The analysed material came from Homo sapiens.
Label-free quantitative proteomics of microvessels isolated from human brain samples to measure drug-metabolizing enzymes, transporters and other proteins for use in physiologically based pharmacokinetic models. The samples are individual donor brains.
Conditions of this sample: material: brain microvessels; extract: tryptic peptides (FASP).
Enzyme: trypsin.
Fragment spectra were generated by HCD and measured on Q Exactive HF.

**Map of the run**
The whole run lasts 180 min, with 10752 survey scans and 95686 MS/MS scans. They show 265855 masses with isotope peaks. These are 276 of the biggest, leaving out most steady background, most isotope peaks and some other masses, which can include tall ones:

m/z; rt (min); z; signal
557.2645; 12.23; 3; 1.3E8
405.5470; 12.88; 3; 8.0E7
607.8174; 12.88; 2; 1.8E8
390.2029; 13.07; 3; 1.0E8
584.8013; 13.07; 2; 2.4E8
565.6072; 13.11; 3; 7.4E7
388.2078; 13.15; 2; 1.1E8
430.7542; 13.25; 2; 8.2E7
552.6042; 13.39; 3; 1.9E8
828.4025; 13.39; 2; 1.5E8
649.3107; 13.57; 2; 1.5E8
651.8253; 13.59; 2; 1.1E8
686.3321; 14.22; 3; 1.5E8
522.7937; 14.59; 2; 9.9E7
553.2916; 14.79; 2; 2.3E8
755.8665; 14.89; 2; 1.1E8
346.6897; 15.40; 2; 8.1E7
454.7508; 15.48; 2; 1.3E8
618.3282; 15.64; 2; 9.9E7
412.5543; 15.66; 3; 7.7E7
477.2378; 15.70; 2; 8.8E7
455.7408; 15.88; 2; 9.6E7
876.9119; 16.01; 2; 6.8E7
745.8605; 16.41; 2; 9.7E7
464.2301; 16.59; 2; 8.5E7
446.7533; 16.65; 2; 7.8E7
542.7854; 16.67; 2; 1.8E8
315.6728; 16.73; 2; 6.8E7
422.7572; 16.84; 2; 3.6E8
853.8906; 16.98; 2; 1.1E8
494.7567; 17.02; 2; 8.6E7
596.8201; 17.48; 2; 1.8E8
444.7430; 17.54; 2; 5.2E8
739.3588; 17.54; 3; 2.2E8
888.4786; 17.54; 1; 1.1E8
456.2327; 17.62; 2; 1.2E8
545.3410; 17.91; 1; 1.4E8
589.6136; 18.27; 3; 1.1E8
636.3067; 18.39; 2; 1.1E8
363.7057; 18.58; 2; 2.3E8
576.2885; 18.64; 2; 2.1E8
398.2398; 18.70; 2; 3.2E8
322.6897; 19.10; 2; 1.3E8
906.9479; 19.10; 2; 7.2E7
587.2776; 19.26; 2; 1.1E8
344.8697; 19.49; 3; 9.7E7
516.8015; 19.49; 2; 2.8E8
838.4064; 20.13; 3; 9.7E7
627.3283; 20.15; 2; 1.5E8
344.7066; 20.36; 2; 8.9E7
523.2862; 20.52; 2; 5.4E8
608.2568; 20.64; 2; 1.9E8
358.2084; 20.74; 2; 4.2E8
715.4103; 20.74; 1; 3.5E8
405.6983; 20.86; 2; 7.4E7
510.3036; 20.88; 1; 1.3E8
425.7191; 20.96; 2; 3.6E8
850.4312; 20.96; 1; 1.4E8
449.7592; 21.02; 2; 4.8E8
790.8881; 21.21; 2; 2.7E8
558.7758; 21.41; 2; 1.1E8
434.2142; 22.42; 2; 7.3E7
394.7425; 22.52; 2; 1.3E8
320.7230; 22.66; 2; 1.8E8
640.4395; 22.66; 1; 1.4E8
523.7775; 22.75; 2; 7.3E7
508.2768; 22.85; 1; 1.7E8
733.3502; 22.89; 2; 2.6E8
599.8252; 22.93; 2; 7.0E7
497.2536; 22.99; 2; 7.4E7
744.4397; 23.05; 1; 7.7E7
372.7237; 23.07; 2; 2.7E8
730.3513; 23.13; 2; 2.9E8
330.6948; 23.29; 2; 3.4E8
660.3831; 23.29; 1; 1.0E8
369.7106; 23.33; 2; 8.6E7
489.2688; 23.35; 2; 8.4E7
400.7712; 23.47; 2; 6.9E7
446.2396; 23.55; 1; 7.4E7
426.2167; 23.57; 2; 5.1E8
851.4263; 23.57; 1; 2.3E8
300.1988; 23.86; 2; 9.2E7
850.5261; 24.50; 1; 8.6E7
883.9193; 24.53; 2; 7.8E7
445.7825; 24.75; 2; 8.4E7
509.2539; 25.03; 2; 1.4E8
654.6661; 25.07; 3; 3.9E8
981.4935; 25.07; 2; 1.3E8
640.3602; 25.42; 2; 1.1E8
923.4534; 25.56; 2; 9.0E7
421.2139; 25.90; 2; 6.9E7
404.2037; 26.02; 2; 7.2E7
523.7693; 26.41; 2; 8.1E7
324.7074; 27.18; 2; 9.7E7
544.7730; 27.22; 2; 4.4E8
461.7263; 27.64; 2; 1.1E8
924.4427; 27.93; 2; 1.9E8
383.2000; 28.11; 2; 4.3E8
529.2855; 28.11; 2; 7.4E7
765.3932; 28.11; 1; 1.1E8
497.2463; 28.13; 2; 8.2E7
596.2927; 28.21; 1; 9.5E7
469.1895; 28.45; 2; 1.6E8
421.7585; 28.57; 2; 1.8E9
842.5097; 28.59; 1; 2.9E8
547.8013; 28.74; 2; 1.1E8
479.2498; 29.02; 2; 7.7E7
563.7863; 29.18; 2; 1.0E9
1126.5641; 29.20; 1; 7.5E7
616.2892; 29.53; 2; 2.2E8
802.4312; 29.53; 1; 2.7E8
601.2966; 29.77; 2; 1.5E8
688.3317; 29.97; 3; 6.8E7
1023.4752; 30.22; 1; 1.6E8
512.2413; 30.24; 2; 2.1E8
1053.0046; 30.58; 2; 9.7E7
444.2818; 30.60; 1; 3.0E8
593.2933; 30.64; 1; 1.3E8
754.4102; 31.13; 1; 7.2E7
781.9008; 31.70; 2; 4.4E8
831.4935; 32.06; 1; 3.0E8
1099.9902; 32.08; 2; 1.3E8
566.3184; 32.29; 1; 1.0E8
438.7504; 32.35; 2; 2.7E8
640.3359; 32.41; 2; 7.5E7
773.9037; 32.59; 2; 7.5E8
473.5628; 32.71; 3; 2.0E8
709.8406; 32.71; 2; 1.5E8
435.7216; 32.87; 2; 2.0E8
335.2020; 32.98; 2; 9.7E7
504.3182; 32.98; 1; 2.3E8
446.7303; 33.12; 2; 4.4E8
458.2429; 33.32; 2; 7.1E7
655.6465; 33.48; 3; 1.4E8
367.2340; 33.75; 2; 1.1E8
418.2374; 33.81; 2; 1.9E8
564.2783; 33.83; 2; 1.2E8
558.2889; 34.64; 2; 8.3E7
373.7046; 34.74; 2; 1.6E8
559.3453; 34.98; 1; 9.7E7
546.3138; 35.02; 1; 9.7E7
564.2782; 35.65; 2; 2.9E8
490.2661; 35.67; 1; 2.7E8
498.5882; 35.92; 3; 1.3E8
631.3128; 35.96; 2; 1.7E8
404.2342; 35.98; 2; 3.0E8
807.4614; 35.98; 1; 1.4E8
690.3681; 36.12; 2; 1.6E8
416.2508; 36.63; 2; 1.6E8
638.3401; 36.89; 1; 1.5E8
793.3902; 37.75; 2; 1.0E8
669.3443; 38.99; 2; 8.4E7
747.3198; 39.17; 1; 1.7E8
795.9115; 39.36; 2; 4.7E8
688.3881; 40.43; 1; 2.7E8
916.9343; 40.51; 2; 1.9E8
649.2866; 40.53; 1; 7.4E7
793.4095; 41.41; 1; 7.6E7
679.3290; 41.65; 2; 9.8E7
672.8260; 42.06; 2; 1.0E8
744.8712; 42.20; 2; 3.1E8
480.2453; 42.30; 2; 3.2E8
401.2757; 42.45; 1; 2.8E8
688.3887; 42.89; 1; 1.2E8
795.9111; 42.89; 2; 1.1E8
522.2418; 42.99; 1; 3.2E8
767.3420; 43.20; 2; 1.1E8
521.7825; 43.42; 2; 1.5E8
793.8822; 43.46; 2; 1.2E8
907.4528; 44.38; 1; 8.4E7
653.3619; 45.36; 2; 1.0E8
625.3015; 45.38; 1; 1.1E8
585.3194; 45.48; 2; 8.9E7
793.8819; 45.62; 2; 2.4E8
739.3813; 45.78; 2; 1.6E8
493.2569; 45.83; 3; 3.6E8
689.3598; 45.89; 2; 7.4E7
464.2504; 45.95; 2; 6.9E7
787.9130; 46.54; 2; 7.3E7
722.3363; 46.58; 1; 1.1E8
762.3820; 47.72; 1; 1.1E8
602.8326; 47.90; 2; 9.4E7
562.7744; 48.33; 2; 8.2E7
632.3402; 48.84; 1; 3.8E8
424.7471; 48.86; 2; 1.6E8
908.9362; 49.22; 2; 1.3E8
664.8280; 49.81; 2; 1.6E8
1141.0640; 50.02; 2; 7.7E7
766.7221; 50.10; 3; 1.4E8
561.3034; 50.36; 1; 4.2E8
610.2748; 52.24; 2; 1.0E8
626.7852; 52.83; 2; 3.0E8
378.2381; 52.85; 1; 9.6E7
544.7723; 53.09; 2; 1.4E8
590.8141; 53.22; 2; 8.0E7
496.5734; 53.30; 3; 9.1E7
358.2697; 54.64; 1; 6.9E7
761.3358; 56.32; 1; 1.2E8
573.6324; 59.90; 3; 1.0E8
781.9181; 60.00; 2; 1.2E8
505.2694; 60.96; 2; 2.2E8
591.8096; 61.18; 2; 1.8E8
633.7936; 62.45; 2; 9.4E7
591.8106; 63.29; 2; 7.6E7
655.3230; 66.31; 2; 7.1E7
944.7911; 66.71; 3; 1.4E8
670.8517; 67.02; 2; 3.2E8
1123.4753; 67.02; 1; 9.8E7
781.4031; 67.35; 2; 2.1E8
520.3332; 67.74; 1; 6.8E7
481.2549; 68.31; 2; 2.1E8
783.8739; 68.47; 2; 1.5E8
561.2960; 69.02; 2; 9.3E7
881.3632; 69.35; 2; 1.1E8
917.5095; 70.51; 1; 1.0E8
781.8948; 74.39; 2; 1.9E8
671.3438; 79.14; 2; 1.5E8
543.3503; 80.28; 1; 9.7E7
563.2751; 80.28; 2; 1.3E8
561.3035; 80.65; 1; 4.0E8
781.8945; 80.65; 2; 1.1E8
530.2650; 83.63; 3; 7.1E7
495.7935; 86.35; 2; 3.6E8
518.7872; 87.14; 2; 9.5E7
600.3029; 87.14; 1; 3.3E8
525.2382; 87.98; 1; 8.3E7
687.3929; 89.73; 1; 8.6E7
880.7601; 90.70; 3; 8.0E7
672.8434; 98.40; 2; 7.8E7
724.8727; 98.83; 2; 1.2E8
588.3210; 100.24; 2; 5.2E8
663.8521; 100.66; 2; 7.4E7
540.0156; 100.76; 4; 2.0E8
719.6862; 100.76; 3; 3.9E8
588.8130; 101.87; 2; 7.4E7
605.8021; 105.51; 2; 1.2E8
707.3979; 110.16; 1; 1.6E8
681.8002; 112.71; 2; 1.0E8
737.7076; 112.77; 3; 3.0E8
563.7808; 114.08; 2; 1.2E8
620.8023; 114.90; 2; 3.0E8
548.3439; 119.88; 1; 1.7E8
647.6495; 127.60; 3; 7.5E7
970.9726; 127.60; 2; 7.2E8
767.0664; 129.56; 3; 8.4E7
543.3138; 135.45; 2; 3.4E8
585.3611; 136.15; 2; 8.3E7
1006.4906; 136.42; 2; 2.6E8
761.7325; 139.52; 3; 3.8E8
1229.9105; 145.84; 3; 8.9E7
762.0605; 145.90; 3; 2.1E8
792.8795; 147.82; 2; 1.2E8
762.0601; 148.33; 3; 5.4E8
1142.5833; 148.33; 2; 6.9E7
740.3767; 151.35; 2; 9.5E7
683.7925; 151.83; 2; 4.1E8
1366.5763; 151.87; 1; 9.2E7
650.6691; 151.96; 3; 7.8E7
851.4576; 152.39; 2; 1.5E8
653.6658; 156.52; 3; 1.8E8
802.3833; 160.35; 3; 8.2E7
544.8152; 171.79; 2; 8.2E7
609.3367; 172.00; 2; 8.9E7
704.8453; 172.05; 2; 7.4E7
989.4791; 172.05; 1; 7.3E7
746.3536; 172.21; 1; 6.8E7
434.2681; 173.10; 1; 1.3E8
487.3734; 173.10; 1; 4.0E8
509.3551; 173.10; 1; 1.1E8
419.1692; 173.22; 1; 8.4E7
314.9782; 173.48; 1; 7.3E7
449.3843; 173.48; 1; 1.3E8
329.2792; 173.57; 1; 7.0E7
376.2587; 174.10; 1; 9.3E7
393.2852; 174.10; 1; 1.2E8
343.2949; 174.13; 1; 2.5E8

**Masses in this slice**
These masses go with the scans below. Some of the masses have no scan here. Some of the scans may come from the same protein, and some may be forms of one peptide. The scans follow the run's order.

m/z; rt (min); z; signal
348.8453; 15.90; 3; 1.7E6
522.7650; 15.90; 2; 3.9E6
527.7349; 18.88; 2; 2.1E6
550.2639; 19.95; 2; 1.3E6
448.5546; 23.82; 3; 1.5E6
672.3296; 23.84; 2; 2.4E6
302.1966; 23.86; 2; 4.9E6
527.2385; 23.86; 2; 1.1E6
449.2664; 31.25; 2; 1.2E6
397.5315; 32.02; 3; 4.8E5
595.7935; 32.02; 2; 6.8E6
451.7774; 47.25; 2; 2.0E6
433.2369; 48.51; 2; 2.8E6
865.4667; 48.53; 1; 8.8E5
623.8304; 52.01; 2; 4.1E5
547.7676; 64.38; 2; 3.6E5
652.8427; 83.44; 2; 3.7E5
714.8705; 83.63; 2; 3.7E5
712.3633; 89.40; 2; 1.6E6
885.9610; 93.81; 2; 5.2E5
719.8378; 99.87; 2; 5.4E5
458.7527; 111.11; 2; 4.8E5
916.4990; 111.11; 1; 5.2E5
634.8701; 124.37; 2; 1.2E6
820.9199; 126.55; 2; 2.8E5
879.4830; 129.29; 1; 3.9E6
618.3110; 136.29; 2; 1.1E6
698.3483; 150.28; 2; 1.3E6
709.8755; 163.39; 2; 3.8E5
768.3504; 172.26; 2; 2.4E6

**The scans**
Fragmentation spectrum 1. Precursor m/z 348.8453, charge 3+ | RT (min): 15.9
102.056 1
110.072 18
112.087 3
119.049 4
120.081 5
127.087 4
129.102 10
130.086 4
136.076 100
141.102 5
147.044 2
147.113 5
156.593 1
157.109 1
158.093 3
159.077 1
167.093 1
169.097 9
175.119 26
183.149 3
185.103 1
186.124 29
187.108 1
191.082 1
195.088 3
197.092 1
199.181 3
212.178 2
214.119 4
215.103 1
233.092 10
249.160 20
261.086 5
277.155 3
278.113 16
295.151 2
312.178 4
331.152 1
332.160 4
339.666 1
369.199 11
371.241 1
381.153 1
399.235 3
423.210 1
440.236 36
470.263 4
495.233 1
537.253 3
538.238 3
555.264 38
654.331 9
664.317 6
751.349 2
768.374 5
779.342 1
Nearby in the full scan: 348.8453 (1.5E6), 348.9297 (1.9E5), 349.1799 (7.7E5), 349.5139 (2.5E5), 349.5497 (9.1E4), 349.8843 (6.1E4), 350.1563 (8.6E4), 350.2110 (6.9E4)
Call: LYNVDAGHR 99%
Source protein: Prohibitin 1 (PHB1, P35232)
Peak assignments:
136.076 → imm. Y
555.264 → y5
440.236 → y4
186.124 → NV-28 internal
175.119 → y1
249.160 → a2
110.072 → imm. H
278.113 → YN internal
369.199 → y3
654.331 → y6
768.374 → y7
312.178 → y2
214.119 → NV internal
158.093 → y1-17
112.087 → imm. R-17
537.253 → y5-18
277.155 → b2
195.088 → GH internal
538.238 → y5-17
295.151 → y2-17
751.349 → y7-17
381.153 → DAGH internal
215.103 → VD internal
156.593 → y2^2
185.103 → y3^2
423.210 → y4-17
167.093 → GH-28 internal
187.108 → VD-28 internal
157.109 → y1-18

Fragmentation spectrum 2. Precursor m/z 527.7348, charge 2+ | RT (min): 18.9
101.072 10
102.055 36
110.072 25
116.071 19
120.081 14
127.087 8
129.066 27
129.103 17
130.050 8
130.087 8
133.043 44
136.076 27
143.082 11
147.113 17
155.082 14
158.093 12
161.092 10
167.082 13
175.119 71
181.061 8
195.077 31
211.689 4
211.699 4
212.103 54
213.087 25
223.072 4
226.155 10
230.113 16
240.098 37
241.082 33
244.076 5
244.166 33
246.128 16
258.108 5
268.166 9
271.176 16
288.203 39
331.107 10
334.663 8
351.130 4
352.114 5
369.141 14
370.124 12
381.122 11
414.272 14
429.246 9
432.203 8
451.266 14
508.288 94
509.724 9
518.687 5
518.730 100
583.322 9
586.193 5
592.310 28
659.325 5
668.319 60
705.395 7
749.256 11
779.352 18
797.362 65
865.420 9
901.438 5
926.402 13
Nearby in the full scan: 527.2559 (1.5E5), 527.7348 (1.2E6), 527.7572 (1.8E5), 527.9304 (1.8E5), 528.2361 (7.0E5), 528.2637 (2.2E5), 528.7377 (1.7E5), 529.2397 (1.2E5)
Call: QEEC(+57.02)GYLR 99%
Source protein: Neurofilament heavy polypeptide (NEFH, P12036)
Peak assignments:
518.730 → p-18^2
508.288 → y4
175.119 → y1
797.362 → y6
668.319 → y5
133.043 → imm. C(cam)
288.203 → y2
240.098 → b2-18
102.055 → imm. E
241.082 → b2-17
136.076 → imm. Y
779.352 → y6-18
230.113 → a2
271.176 → y2-17
451.266 → y3
369.141 → b3-18
926.402 → y7
370.124 → b3-17
158.093 → y1-17
749.256 → b6-18
381.122 → C(+57.02)GY internal
101.072 → a1
334.663 → y5^2
258.108 → b2
586.193 → b5-18

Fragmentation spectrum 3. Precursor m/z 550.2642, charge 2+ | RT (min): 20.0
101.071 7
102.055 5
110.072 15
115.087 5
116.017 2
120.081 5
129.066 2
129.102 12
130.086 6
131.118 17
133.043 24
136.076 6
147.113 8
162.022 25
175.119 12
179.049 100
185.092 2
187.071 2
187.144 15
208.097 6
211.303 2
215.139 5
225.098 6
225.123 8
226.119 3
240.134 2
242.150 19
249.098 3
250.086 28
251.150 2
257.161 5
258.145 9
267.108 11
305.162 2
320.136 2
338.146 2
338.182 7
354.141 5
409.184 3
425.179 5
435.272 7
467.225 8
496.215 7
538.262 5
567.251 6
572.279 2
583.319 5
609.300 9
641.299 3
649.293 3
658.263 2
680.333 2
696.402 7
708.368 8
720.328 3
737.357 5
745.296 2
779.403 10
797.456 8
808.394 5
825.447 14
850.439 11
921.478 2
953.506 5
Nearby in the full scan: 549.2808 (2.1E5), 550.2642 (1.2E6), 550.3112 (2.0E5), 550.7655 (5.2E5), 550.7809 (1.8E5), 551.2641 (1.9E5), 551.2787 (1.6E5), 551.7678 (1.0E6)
Call: LQISHEAAAC(+57.02) 99%
Source protein: ATP-dependent RNA helicase A (DHX9, Q08211)
Peak assignments:
179.049 → y1
250.086 → y2
133.043 → imm. C(cam)
242.150 → b2
110.072 → imm. H
850.439 → b8
779.403 → b7
708.368 → b6
225.123 → b2-17
467.225 → ISHE internal
101.071 → imm. Q
338.182 → ISH internal
102.055 → imm. E
425.179 → SHEA internal
354.141 → SHE internal
409.184 → HEAA internal
658.263 → y6
320.136 → HEA-18 internal
921.478 → b9
338.146 → HEA internal
745.296 → y7

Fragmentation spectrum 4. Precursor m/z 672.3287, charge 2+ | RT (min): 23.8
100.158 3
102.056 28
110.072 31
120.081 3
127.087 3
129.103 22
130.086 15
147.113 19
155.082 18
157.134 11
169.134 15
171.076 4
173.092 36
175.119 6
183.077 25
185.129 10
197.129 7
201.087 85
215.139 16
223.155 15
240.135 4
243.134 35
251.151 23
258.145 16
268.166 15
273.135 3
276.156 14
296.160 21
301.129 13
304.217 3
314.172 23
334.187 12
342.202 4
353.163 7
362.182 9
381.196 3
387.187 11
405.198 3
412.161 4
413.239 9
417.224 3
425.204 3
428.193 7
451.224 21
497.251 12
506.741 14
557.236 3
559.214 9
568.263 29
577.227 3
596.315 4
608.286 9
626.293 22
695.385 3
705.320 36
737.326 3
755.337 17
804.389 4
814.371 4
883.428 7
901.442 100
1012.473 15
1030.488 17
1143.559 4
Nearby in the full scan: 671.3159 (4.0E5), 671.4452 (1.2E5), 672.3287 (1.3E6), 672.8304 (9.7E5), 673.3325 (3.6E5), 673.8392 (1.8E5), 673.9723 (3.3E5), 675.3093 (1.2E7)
Call: EALEPVHYEEK 99%
Source protein: Amine oxidase [flavin-containing] B (MAOB, P27338)
Peak assignments:
901.442 → y7
201.087 → b2
705.320 → y5
173.092 → a2
243.134 → LE internal
110.072 → imm. H
568.263 → y4
102.056 → a1
183.077 → b2-18
314.172 → b3
129.103 → y1-18
626.293 → PVHYE internal
296.160 → b3-18
451.224 → y7^2
147.113 → y1
755.337 → PVHYEE internal
1030.488 → y8
215.139 → LE-28 internal
258.145 → y2-18
1012.473 → y8-18
130.086 → y1-17
169.134 → PV-28 internal
506.741 → y8-18^2
276.156 → y2
301.129 → HY internal
497.251 → PVHY internal
334.187 → PVH internal
387.187 → y3-18
157.134 → AL-28 internal
185.129 → AL internal
559.214 → HYEE internal
197.129 → PV internal
353.163 → y5^2
883.428 → y7-18
804.389 → y6
1143.559 → y9
273.135 → HY-28 internal
425.204 → b4-18
405.198 → y3

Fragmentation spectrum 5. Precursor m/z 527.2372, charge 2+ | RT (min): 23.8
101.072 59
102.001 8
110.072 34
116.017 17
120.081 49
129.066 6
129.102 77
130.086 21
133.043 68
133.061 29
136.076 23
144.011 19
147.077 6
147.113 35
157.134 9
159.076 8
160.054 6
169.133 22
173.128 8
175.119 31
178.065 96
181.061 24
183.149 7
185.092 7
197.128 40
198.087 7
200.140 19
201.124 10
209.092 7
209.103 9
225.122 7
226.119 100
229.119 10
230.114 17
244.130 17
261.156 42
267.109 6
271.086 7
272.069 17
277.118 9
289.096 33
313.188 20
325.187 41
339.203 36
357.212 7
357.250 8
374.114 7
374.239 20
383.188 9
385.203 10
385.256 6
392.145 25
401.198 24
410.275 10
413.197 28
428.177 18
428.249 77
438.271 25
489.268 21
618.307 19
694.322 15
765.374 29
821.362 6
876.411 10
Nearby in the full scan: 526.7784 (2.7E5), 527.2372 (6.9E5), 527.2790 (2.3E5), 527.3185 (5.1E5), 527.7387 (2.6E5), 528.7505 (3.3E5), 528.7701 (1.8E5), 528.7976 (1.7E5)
Call: C(+57.02)QFEDLNK 99%
Source protein: Guanine nucleotide-binding protein G(i) subunit alpha-1 (GNAI1, P63096)
Peak assignments:
129.102 → y1-18
133.043 → a1
101.072 → imm. Q
120.081 → imm. F
261.156 → y2
147.113 → y1
289.096 → b2
765.374 → y6
392.145 → FED internal
489.268 → y4
130.086 → y1-17
374.239 → y3
618.307 → y5
244.130 → y2-17
272.069 → b2-17
876.411 → y7-17
383.188 → y6^2
357.212 → y3-17
271.086 → b2-18

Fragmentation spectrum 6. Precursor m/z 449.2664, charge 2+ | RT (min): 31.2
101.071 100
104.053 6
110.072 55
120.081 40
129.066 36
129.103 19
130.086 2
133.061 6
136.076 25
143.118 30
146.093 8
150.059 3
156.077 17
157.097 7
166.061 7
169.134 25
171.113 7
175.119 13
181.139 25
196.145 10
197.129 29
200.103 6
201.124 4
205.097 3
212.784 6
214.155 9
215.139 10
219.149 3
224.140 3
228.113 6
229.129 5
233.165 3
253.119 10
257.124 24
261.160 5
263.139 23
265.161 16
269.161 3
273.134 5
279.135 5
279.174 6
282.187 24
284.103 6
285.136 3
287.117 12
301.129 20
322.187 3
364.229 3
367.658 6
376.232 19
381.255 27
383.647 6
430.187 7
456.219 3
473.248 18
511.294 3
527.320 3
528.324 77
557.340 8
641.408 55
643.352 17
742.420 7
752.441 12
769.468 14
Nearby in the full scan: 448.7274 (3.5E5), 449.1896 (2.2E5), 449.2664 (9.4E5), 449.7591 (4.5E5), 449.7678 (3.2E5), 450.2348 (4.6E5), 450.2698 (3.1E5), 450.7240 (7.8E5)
Call: QQLQKPR 95%
Source protein: 2'-5'-oligoadenylate synthase 3 (OAS3, Q9Y6K5)
Peak assignments:
101.071 → a1
528.324 → y4
641.408 → y5
257.124 → b2
769.468 → y6
175.119 → y1
752.441 → y6-17
229.129 → a2
511.294 → y4-17

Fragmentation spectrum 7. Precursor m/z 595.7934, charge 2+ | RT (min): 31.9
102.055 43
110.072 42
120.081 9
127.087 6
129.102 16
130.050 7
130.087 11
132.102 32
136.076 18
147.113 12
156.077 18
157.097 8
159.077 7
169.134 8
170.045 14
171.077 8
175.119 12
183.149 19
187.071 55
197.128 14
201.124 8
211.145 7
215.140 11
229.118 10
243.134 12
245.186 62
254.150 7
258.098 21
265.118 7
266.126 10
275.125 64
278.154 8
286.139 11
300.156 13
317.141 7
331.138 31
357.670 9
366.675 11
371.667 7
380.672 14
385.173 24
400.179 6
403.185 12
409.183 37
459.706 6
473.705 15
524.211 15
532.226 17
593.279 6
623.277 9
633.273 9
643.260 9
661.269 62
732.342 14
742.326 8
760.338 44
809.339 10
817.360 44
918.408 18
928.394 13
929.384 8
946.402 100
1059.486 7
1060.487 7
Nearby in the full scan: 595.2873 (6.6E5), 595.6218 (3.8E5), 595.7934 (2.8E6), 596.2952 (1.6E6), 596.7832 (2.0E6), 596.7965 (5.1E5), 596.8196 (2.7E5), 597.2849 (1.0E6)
Call: HHQEEVGELL 99%
Source protein: Neurofilament heavy polypeptide (NEFH, P12036)
Peak assignments:
946.402 → b8
275.125 → b2
245.186 → y2
661.269 → b5
187.071 → GE internal
817.360 → b7
760.338 → b6
102.055 → imm. E
110.072 → imm. H
409.183 → b7^2
132.102 → y1
331.138 → b5^2
385.173 → b3-18
918.408 → a8
532.226 → b4
129.102 → VG-28 internal
473.705 → b8^2
524.211 → HQEE internal
380.672 → b6^2
732.342 → a6
300.156 → GEL internal
928.394 → b8-18
243.134 → EL internal
403.185 → b3
286.139 → EVG internal
215.140 → EL-28 internal
266.126 → HQ internal
229.118 → EV internal
643.260 → b5-18
633.273 → a5
157.097 → VG internal
742.326 → b6-18
201.124 → EV-28 internal
371.667 → b6-18^2
1060.487 → b9 isotope
159.077 → GE-28 internal
1059.486 → b9
400.179 → b7-18^2

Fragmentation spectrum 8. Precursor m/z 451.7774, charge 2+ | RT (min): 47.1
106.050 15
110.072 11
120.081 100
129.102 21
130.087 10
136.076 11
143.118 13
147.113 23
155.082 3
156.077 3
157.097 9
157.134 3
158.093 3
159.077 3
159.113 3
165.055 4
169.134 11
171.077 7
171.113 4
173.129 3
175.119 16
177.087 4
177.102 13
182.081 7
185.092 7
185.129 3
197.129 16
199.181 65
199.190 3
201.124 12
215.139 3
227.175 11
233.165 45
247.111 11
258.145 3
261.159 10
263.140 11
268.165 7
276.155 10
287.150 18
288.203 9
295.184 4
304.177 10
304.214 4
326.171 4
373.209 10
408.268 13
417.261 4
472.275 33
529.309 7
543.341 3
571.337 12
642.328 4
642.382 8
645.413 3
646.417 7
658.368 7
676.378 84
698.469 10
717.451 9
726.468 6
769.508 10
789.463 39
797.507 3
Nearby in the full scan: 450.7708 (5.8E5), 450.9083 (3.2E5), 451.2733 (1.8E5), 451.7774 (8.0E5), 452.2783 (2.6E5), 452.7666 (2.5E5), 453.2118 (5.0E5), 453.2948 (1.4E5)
Call: ILFRPVAS 99%
Source protein: Prohibitin 1 (PHB1, P35232)
Peak assignments:
120.081 → imm. F
676.378 → y6
199.181 → a2
233.165 → LF-28 internal
789.463 → y7
197.129 → PV internal
106.050 → y1
143.118 → VA-28 internal
227.175 → b2
169.134 → PV-28 internal
373.209 → y4
698.469 → a6
276.155 → y3
261.159 → LF internal
304.177 → FR internal
769.508 → a7
268.165 → PVA internal
529.309 → y5
658.368 → y6-18
726.468 → b6
417.261 → LFR internal
171.113 → VA internal
177.087 → y2
159.077 → y2-18
258.145 → y3-18
797.507 → b7

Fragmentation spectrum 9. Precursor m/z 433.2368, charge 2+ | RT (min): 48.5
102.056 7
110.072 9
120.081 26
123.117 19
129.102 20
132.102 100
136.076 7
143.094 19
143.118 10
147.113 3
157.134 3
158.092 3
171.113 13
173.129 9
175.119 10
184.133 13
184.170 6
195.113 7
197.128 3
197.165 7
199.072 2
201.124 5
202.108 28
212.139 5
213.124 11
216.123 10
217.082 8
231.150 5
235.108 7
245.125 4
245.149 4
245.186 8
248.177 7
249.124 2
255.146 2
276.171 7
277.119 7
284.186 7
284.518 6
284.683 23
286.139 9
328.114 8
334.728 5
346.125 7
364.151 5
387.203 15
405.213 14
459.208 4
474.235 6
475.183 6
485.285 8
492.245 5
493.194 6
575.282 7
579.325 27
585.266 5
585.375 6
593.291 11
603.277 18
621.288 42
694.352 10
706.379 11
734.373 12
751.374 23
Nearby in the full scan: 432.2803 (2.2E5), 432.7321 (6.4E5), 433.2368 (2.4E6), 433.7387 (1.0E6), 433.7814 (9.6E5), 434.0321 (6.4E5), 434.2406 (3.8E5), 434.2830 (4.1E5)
Call: KFESEIL 95%
Source protein: ATP-dependent RNA helicase A (DHX9, Q08211)
Peak assignments:
132.102 → y1
621.288 → b5
120.081 → imm. F
603.277 → b5-18
387.203 → b3-18
405.213 → b3
734.373 → b6
706.379 → a6
593.291 → a5
328.114 → ESE-18 internal
245.186 → y2
346.125 → ESE internal
276.171 → b2
102.056 → imm. E
248.177 → a2
474.235 → b4-18
493.194 → FESE internal
492.245 → b4
364.151 → FES internal
459.208 → ESEI internal

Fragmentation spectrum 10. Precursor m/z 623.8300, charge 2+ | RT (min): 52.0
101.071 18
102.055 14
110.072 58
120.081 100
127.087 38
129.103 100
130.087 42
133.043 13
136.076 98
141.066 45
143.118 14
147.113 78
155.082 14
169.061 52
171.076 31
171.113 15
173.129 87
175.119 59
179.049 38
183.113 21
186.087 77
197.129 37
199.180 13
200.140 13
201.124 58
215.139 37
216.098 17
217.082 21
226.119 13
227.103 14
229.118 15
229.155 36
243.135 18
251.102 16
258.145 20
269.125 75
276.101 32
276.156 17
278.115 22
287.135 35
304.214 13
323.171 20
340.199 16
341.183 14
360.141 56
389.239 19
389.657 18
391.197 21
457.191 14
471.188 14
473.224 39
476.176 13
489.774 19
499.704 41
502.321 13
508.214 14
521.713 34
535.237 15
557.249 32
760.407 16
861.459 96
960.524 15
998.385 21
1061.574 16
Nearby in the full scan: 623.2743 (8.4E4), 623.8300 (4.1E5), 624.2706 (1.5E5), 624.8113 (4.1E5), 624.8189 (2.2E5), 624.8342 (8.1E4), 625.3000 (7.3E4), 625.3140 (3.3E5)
Call: ANTVTEEILEK 99%
Source protein: Heterogeneous nuclear ribonucleoprotein Q (SYNCRIP, O60506)
Peak assignments:
129.103 → y1-18
861.459 → y7
147.113 → y1
186.087 → b2
269.125 → b3-18
360.141 → TEE internal
169.061 → b2-17
130.087 → y1-17
473.224 → TEEI internal
287.135 → b3
258.145 → y2-18
389.239 → y3
276.156 → y2
1061.574 → y9
760.407 → y6
960.524 → y8
102.055 → imm. E
502.321 → y4

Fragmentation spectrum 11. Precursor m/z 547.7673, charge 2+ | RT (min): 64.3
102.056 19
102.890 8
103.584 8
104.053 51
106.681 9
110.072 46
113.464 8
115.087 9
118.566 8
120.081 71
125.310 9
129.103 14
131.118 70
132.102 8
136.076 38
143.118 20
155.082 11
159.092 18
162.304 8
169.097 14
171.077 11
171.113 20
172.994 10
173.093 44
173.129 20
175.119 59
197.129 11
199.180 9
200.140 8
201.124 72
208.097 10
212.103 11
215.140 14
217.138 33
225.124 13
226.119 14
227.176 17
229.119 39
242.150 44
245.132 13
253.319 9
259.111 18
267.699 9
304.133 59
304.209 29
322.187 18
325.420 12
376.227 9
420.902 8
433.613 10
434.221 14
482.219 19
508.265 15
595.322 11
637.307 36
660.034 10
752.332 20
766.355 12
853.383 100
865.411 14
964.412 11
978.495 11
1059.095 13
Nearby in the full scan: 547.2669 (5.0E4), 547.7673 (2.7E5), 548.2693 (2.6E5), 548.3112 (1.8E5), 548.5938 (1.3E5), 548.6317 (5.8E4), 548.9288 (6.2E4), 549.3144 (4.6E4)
Call: LQSEEWFR 99%
Source protein: Neurofilament heavy polypeptide (NEFH, P12036)
Peak assignments:
853.383 → y6
120.081 → imm. F
175.119 → y1
242.150 → b2
637.307 → y4
482.219 → y7-18^2
102.056 → imm. E
159.092 → imm. W
322.187 → y2
508.265 → y3
225.124 → b2-17
766.355 → y5
964.412 → y7-17

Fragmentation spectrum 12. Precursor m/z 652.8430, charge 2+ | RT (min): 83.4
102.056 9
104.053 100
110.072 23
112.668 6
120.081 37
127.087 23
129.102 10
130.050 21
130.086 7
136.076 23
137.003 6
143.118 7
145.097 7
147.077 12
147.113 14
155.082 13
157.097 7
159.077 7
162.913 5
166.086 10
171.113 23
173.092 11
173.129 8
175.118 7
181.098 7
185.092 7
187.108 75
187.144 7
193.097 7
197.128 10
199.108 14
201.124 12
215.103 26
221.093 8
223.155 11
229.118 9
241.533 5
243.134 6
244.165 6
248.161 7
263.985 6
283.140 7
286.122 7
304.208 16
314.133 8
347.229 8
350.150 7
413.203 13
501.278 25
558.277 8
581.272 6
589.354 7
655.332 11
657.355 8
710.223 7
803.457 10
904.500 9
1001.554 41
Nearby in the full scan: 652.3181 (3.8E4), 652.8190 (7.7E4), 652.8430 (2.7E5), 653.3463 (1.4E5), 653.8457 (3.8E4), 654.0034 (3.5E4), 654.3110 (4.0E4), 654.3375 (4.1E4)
Call: ATMPTDVLEVTK 99%
Source protein: Eukaryotic initiation factor 4A-II (EIF4A2, Q14240)
Peak assignments:
104.053 → imm. M
1001.554 → y9
501.278 → y9^2
147.113 → y1
155.082 → b2-18
413.203 → PTDV internal
173.092 → b2
655.332 → PTDVLE internal
803.457 → y7
129.102 → y1-18
102.056 → imm. E
904.500 → y8
347.229 → y3
314.133 → PTD internal
130.086 → y1-17
589.354 → y5
248.161 → y2
286.122 → b3-18
145.097 → a2

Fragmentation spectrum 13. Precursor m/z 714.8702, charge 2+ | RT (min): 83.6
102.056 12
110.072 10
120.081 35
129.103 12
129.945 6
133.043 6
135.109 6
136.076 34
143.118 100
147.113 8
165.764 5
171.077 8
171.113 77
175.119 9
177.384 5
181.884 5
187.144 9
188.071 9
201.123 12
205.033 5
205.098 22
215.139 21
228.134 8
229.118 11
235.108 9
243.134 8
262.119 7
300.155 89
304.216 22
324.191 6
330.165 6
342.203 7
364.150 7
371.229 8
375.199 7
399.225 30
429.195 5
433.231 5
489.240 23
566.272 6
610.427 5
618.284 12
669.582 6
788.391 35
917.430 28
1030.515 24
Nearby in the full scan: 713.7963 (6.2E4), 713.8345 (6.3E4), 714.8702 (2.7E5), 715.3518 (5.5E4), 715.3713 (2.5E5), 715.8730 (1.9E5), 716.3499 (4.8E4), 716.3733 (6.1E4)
Call: GIEVIEGLENNNK 99%
Source protein: Protein phosphatase 1 regulatory subunit 7 (PPP1R7, Q15435)
Peak assignments:
143.118 → a2
300.155 → b3
171.113 → b2
788.391 → y7
399.225 → b4
917.430 → y8
1030.515 → y9
489.240 → y4
215.139 → IE-28 internal
618.284 → y5
129.103 → y1-18
201.123 → EV-28 internal
102.056 → imm. E
229.118 → EV internal
243.134 → IE internal
147.113 → y1
371.229 → a4
342.203 → IEV internal
375.199 → y3
324.191 → IEV-18 internal
429.195 → EGLE internal

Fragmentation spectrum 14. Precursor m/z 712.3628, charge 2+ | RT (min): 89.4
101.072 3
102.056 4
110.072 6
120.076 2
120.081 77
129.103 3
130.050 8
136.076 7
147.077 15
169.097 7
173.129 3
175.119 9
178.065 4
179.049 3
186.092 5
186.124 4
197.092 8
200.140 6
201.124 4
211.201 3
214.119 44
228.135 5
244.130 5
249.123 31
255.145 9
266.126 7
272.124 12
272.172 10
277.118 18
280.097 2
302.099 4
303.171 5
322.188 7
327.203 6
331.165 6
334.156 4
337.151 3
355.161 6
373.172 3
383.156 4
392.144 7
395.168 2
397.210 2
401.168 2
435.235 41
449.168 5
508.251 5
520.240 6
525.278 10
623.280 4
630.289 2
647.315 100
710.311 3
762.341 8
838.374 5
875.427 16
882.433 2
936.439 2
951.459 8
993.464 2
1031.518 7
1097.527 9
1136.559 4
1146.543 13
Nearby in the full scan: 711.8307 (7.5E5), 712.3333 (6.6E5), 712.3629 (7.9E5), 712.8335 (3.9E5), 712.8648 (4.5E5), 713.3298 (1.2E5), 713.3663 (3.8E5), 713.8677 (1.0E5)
Call: VNLSQDLEHQLQ 75%
Source protein: ATP-dependent RNA helicase A (DHX9, Q08211), if the peptide is right
Peak assignments:
214.119 → b2
147.077 → y1
525.278 → y4
1097.527 → y9
197.092 → b2-17
130.050 → y1-17
110.072 → imm. H
327.203 → b3
508.251 → y4-17
186.124 → a2
102.056 → imm. E
101.072 → imm. Q
395.168 → EHQ internal
993.464 → y8-17
882.433 → y7
397.210 → b4-17

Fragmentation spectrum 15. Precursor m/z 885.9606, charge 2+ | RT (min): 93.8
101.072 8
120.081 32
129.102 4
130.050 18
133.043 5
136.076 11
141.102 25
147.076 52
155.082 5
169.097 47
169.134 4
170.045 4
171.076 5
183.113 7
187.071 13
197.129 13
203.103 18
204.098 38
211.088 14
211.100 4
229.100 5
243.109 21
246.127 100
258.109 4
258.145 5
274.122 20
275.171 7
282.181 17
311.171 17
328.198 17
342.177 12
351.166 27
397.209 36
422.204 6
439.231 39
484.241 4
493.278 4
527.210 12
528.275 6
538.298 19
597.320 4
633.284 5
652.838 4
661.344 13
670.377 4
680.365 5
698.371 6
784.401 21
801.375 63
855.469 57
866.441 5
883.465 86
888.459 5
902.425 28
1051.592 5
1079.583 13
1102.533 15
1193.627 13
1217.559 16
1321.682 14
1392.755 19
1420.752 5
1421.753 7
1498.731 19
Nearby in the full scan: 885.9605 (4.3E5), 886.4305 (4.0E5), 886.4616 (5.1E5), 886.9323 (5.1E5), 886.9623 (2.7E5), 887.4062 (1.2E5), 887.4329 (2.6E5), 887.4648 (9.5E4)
Call: ERLEQQVPVNQVFGQ 95%
Source protein: Large ribosomal subunit protein uL3 (RPL3, P39023)
Peak assignments:
883.465 → b7
855.469 → a7
147.076 → y1
439.231 → PVNQ internal
204.098 → y2
120.081 → imm. F
351.166 → y3
784.401 → b6
1392.755 → a12
538.298 → PVNQV internal
130.050 → y1-17
311.171 → PVN internal
1321.682 → b11
1079.583 → b9
661.344 → b11^2
187.071 → y2-17
1193.627 → b10
342.177 → VNQ internal
101.072 → imm. Q
1421.753 → b12 isotope
528.275 → b4
866.441 → b7-17
1051.592 → a9
888.459 → y8
1420.752 → b12
597.320 → b10^2
652.838 → b11-17^2

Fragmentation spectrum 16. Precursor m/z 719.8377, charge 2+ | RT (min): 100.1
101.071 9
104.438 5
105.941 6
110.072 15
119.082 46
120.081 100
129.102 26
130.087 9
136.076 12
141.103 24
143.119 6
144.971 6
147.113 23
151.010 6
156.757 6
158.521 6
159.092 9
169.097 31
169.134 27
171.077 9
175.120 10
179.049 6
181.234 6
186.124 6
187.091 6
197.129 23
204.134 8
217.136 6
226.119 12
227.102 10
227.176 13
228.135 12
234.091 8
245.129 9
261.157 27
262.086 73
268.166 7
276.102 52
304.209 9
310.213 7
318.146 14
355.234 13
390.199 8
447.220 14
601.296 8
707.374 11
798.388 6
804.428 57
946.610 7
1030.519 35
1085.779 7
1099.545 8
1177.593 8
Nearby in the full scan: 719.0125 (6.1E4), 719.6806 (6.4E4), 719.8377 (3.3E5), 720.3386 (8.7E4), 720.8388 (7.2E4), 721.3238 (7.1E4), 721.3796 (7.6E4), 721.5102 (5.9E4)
Call: TC(+57.02)FPEPFINEGK 99%
Source protein: ATP-dependent RNA helicase A (DHX9, Q08211)
Peak assignments:
120.081 → imm. F
262.086 → b2
804.428 → y7
1030.519 → y9
129.102 → y1-18
147.113 → y1
447.220 → y4
707.374 → y6
130.087 → y1-17
601.296 → PFINE internal
1177.593 → y10
204.134 → y2
234.091 → a2
186.124 → y2-18

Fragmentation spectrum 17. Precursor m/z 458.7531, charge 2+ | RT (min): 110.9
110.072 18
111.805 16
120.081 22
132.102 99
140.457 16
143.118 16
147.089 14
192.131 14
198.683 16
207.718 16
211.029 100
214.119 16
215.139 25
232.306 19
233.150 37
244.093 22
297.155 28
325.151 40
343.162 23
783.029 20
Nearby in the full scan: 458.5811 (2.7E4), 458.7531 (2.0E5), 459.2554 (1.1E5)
Call: ENVLVETL 98%
Source protein: Amine oxidase [flavin-containing] B (MAOB, P27338)
Peak assignments:
132.102 → y1
325.151 → b3-18
233.150 → y2
215.139 → y2-18
343.162 → b3
244.093 → b2
214.119 → NV internal

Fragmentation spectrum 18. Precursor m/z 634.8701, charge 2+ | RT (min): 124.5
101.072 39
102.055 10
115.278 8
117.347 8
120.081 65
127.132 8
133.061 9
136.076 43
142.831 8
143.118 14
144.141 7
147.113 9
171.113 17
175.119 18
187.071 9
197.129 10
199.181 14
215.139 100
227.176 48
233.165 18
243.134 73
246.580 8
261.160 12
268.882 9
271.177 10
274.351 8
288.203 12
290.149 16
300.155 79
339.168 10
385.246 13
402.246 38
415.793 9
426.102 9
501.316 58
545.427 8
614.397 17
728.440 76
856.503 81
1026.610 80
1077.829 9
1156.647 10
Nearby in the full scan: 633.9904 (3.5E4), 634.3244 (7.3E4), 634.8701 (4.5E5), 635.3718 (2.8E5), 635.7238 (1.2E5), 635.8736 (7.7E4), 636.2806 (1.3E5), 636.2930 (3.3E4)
Call: IEGLQNLVNLR 99%
Source protein: Protein phosphatase 1 regulatory subunit 7 (PPP1R7, Q15435)
Peak assignments:
215.139 → a2
856.503 → y7
1026.610 → y9
300.155 → b3
728.440 → y6
243.134 → b2
501.316 → y4
101.072 → imm. Q
402.246 → y3
175.119 → y1
614.397 → y5
171.113 → GL internal
143.118 → GL-28 internal
288.203 → y2
271.177 → y2-17
102.055 → imm. E
187.071 → EG internal

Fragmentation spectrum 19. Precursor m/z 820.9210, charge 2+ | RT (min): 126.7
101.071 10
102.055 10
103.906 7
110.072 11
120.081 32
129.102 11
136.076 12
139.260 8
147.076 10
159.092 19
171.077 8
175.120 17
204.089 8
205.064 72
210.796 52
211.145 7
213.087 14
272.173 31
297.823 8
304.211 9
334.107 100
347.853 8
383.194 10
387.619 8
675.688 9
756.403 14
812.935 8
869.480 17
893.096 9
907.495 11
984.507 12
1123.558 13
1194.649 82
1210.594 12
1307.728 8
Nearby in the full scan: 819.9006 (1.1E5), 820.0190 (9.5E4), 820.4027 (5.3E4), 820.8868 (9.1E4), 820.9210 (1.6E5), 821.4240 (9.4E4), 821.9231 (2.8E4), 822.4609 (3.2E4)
Call: M(+15.99)GELPLDINIQEPR 99%
Source protein: Sideroflexin-3 (SFXN3, Q9BWM7)
Peak assignments:
334.107 → b3
1194.649 → y10
205.064 → b2
272.173 → y2
869.480 → y7
175.120 → y1
756.403 → y6
984.507 → y8
101.071 → imm. Q
102.055 → imm. E
383.194 → b4-64
1307.728 → y11
211.145 → LP internal

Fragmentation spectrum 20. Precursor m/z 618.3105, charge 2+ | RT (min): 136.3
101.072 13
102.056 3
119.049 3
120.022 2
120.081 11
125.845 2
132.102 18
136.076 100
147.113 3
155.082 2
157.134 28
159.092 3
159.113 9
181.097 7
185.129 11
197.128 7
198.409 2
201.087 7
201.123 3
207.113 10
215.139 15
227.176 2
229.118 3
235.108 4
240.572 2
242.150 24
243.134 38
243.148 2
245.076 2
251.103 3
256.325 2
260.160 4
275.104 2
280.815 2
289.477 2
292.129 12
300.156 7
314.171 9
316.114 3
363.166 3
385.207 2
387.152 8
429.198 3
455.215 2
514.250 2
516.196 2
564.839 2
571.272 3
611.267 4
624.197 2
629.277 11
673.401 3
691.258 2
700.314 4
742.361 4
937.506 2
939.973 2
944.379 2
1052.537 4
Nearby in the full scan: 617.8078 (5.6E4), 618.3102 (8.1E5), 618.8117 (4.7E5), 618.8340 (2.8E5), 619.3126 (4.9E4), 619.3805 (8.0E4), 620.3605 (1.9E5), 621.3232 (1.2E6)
Call: LEAAEDIAYQL 99%
Source protein: Prohibitin 1 (PHB1, P35232)
Peak assignments:
136.076 → imm. Y
243.134 → b2
157.134 → IA-28 internal
242.150 → y2-18
132.102 → y1
215.139 → a2
101.072 → imm. Q
292.129 → YQ internal
629.277 → b6
185.129 → IA internal
207.113 → AY-28 internal
314.171 → b3
387.152 → AAED internal
300.156 → DIA internal
201.087 → EA internal
235.108 → AY internal
611.267 → b6-18
742.361 → b7
260.160 → y2
429.198 → AEDI internal
229.118 → DI internal
316.114 → AED internal
201.123 → DI-28 internal
102.056 → imm. E
363.166 → AYQ internal
385.207 → b4
514.250 → b5
245.076 → ED internal

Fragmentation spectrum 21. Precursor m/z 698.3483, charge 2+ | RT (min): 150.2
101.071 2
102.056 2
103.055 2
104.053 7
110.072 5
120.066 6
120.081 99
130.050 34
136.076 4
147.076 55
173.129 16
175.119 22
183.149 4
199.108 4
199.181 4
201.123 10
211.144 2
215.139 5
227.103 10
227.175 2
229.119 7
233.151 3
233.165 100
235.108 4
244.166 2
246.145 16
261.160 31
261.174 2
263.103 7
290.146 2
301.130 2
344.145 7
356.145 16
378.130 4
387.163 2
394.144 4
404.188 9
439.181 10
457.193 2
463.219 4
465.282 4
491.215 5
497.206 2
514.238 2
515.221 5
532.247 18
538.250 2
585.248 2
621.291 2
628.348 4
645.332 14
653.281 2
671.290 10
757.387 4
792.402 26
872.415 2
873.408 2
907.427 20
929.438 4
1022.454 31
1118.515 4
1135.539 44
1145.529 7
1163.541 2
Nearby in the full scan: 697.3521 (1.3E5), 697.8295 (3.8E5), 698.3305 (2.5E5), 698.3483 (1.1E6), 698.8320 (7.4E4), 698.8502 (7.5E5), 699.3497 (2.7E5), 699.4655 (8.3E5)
Call: FILDDFIQNDR 99%
Source protein: ATP-dependent RNA helicase A (DHX9, Q08211)
Peak assignments:
233.165 → a2
120.081 → imm. F
1135.539 → y9
261.160 → b2
1022.454 → y8
792.402 → y6
175.119 → y1
907.427 → y7
532.247 → y4
645.332 → y5
201.123 → LD-28 internal
404.188 → y3
263.103 → DF internal
229.119 → LD internal
344.145 → LDD internal
491.215 → LDDF internal
515.221 → y4-17
235.108 → DF-28 internal
199.181 → IL-28 internal
378.130 → DDF internal
1118.515 → y9-17
290.146 → y2
387.163 → y3-17
227.175 → IL internal
514.238 → y4-18
101.071 → imm. Q

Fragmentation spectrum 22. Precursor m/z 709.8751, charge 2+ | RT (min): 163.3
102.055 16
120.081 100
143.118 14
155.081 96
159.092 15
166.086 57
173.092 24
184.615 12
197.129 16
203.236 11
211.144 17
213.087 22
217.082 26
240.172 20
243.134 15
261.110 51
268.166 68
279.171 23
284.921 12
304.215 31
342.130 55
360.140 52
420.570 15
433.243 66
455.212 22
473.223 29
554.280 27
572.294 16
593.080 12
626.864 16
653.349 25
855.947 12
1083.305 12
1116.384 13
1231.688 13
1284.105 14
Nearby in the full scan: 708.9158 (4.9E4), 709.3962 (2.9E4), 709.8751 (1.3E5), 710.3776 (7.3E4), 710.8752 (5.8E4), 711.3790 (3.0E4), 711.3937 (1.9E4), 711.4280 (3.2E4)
Call: ETELVVVDTPGIF 99%
Source protein: GTPase IMAP family member 4 (GIMAP4, Q9NUV9)
Peak assignments:
120.081 → imm. F
155.081 → PG internal
268.166 → PGI internal
433.243 → y4
166.086 → y1
342.130 → b3-18
360.140 → b3
473.223 → b4
554.280 → b5-18
217.082 → DT internal
653.349 → b6-18
279.171 → y2
213.087 → b2-18
455.212 → b4-18
102.055 → a1
572.294 → b5
243.134 → EL internal

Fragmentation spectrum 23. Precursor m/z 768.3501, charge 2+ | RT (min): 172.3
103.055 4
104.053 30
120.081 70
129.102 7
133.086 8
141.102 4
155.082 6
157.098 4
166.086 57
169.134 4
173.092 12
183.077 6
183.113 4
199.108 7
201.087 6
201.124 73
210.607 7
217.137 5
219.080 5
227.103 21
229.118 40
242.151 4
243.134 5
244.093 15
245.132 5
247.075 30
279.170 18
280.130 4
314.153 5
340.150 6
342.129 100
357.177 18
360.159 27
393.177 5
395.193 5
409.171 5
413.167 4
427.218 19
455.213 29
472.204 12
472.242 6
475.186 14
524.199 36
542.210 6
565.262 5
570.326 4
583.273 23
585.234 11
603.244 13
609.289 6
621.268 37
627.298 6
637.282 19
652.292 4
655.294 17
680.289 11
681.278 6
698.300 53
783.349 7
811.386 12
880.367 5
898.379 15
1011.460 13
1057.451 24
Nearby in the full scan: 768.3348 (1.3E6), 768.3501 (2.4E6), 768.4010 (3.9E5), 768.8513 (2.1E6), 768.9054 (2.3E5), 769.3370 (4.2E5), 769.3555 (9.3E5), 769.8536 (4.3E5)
Call: EAPEDIQDLMDIF 99%
Source protein: GTPase IMAP family member 4 (GIMAP4, Q9NUV9)
Peak assignments:
342.129 → PED internal
120.081 → imm. F
166.086 → y1
698.300 → PEDIQD internal
524.199 → b5-18
104.053 → imm. M
455.213 → PEDI internal
360.159 → DLM internal
583.273 → PEDIQ internal
637.282 → b6-18
357.177 → DIQ internal
279.170 → y2
655.294 → b6
898.379 → b8
475.186 → DLMD internal
1011.460 → b9
173.092 → a2
472.204 → DIQD internal
783.349 → b7
627.298 → a6
183.077 → b2-18
542.210 → b5
201.087 → b2
880.367 → b8-18
409.171 → b4-18
280.130 → b3-18
413.167 → APED internal

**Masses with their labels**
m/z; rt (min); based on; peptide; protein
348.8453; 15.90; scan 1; LYNVDAGHR; PHB1
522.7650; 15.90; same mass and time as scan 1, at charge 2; LYNVDAGHR; PHB1
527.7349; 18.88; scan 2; QEEC(+57.02)GYLR; NEFH
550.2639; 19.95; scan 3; LQISHEAAAC(+57.02); DHX9
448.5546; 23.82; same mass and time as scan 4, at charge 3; EALEPVHYEEK; MAOB
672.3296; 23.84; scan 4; EALEPVHYEEK; MAOB
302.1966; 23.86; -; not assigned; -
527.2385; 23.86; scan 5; C(+57.02)QFEDLNK; GNAI1
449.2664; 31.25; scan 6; QQLQKPR; OAS3
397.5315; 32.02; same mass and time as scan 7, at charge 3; HHQEEVGELL; NEFH
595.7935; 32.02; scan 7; HHQEEVGELL; NEFH
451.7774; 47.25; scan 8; ILFRPVAS; PHB1
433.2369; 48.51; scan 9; KFESEIL; DHX9
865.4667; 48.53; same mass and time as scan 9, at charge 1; KFESEIL; DHX9
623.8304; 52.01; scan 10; ANTVTEEILEK; SYNCRIP
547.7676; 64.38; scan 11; LQSEEWFR; NEFH
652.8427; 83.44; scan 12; ATMPTDVLEVTK; EIF4A2
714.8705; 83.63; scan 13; GIEVIEGLENNNK; PPP1R7
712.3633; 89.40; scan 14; VNLSQDLEHQLQ (uncertain); DHX9, if the peptide is right
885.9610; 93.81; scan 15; ERLEQQVPVNQVFGQ; RPL3
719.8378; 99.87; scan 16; TC(+57.02)FPEPFINEGK; DHX9
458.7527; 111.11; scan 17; ENVLVETL; MAOB
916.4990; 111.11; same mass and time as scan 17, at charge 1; ENVLVETL; MAOB
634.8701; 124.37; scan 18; IEGLQNLVNLR; PPP1R7
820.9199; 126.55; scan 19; M(+15.99)GELPLDINIQEPR; SFXN3
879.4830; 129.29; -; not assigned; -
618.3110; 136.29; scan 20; LEAAEDIAYQL; PHB1
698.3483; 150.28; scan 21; FILDDFIQNDR; DHX9
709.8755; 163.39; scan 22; ETELVVVDTPGIF; GIMAP4
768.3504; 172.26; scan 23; EAPEDIQDLMDIF; GIMAP4

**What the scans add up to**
- Scans 1, 8 and 20: 3 peptides of Prohibitin 1 (PHB1, P35232). These scans cover residues 27-35, 94-101 and 241-251 of its 272 residues.
- Scans 2, 7 and 11: 3 peptides of Neurofilament heavy polypeptide (NEFH, P12036). These scans cover residues 224-231, 233-242 and 287-294 of its 1020 residues.
- Scans 3, 9, 16 and 21: 4 peptides of ATP-dependent RNA helicase A (DHX9, Q08211). These scans cover residues 392-398, 424-434, 887-898 and 1090-1099 of its 1270 residues. Scan 14 may belong here too.
- Scans 4 and 17: 2 peptides of Amine oxidase [flavin-containing] B (MAOB, P27338). These scans cover residues 243-250 and 376-386 of its 520 residues.
- Scans 13 and 18: 2 peptides of Protein phosphatase 1 regulatory subunit 7 (PPP1R7, Q15435). These scans cover residues 245-255 and 263-275 of its 360 residues.
- Scans 22 and 23: 2 peptides of GTPase IMAP family member 4 (GIMAP4, Q9NUV9). These scans cover residues 78-90 and 170-182 of its 329 residues.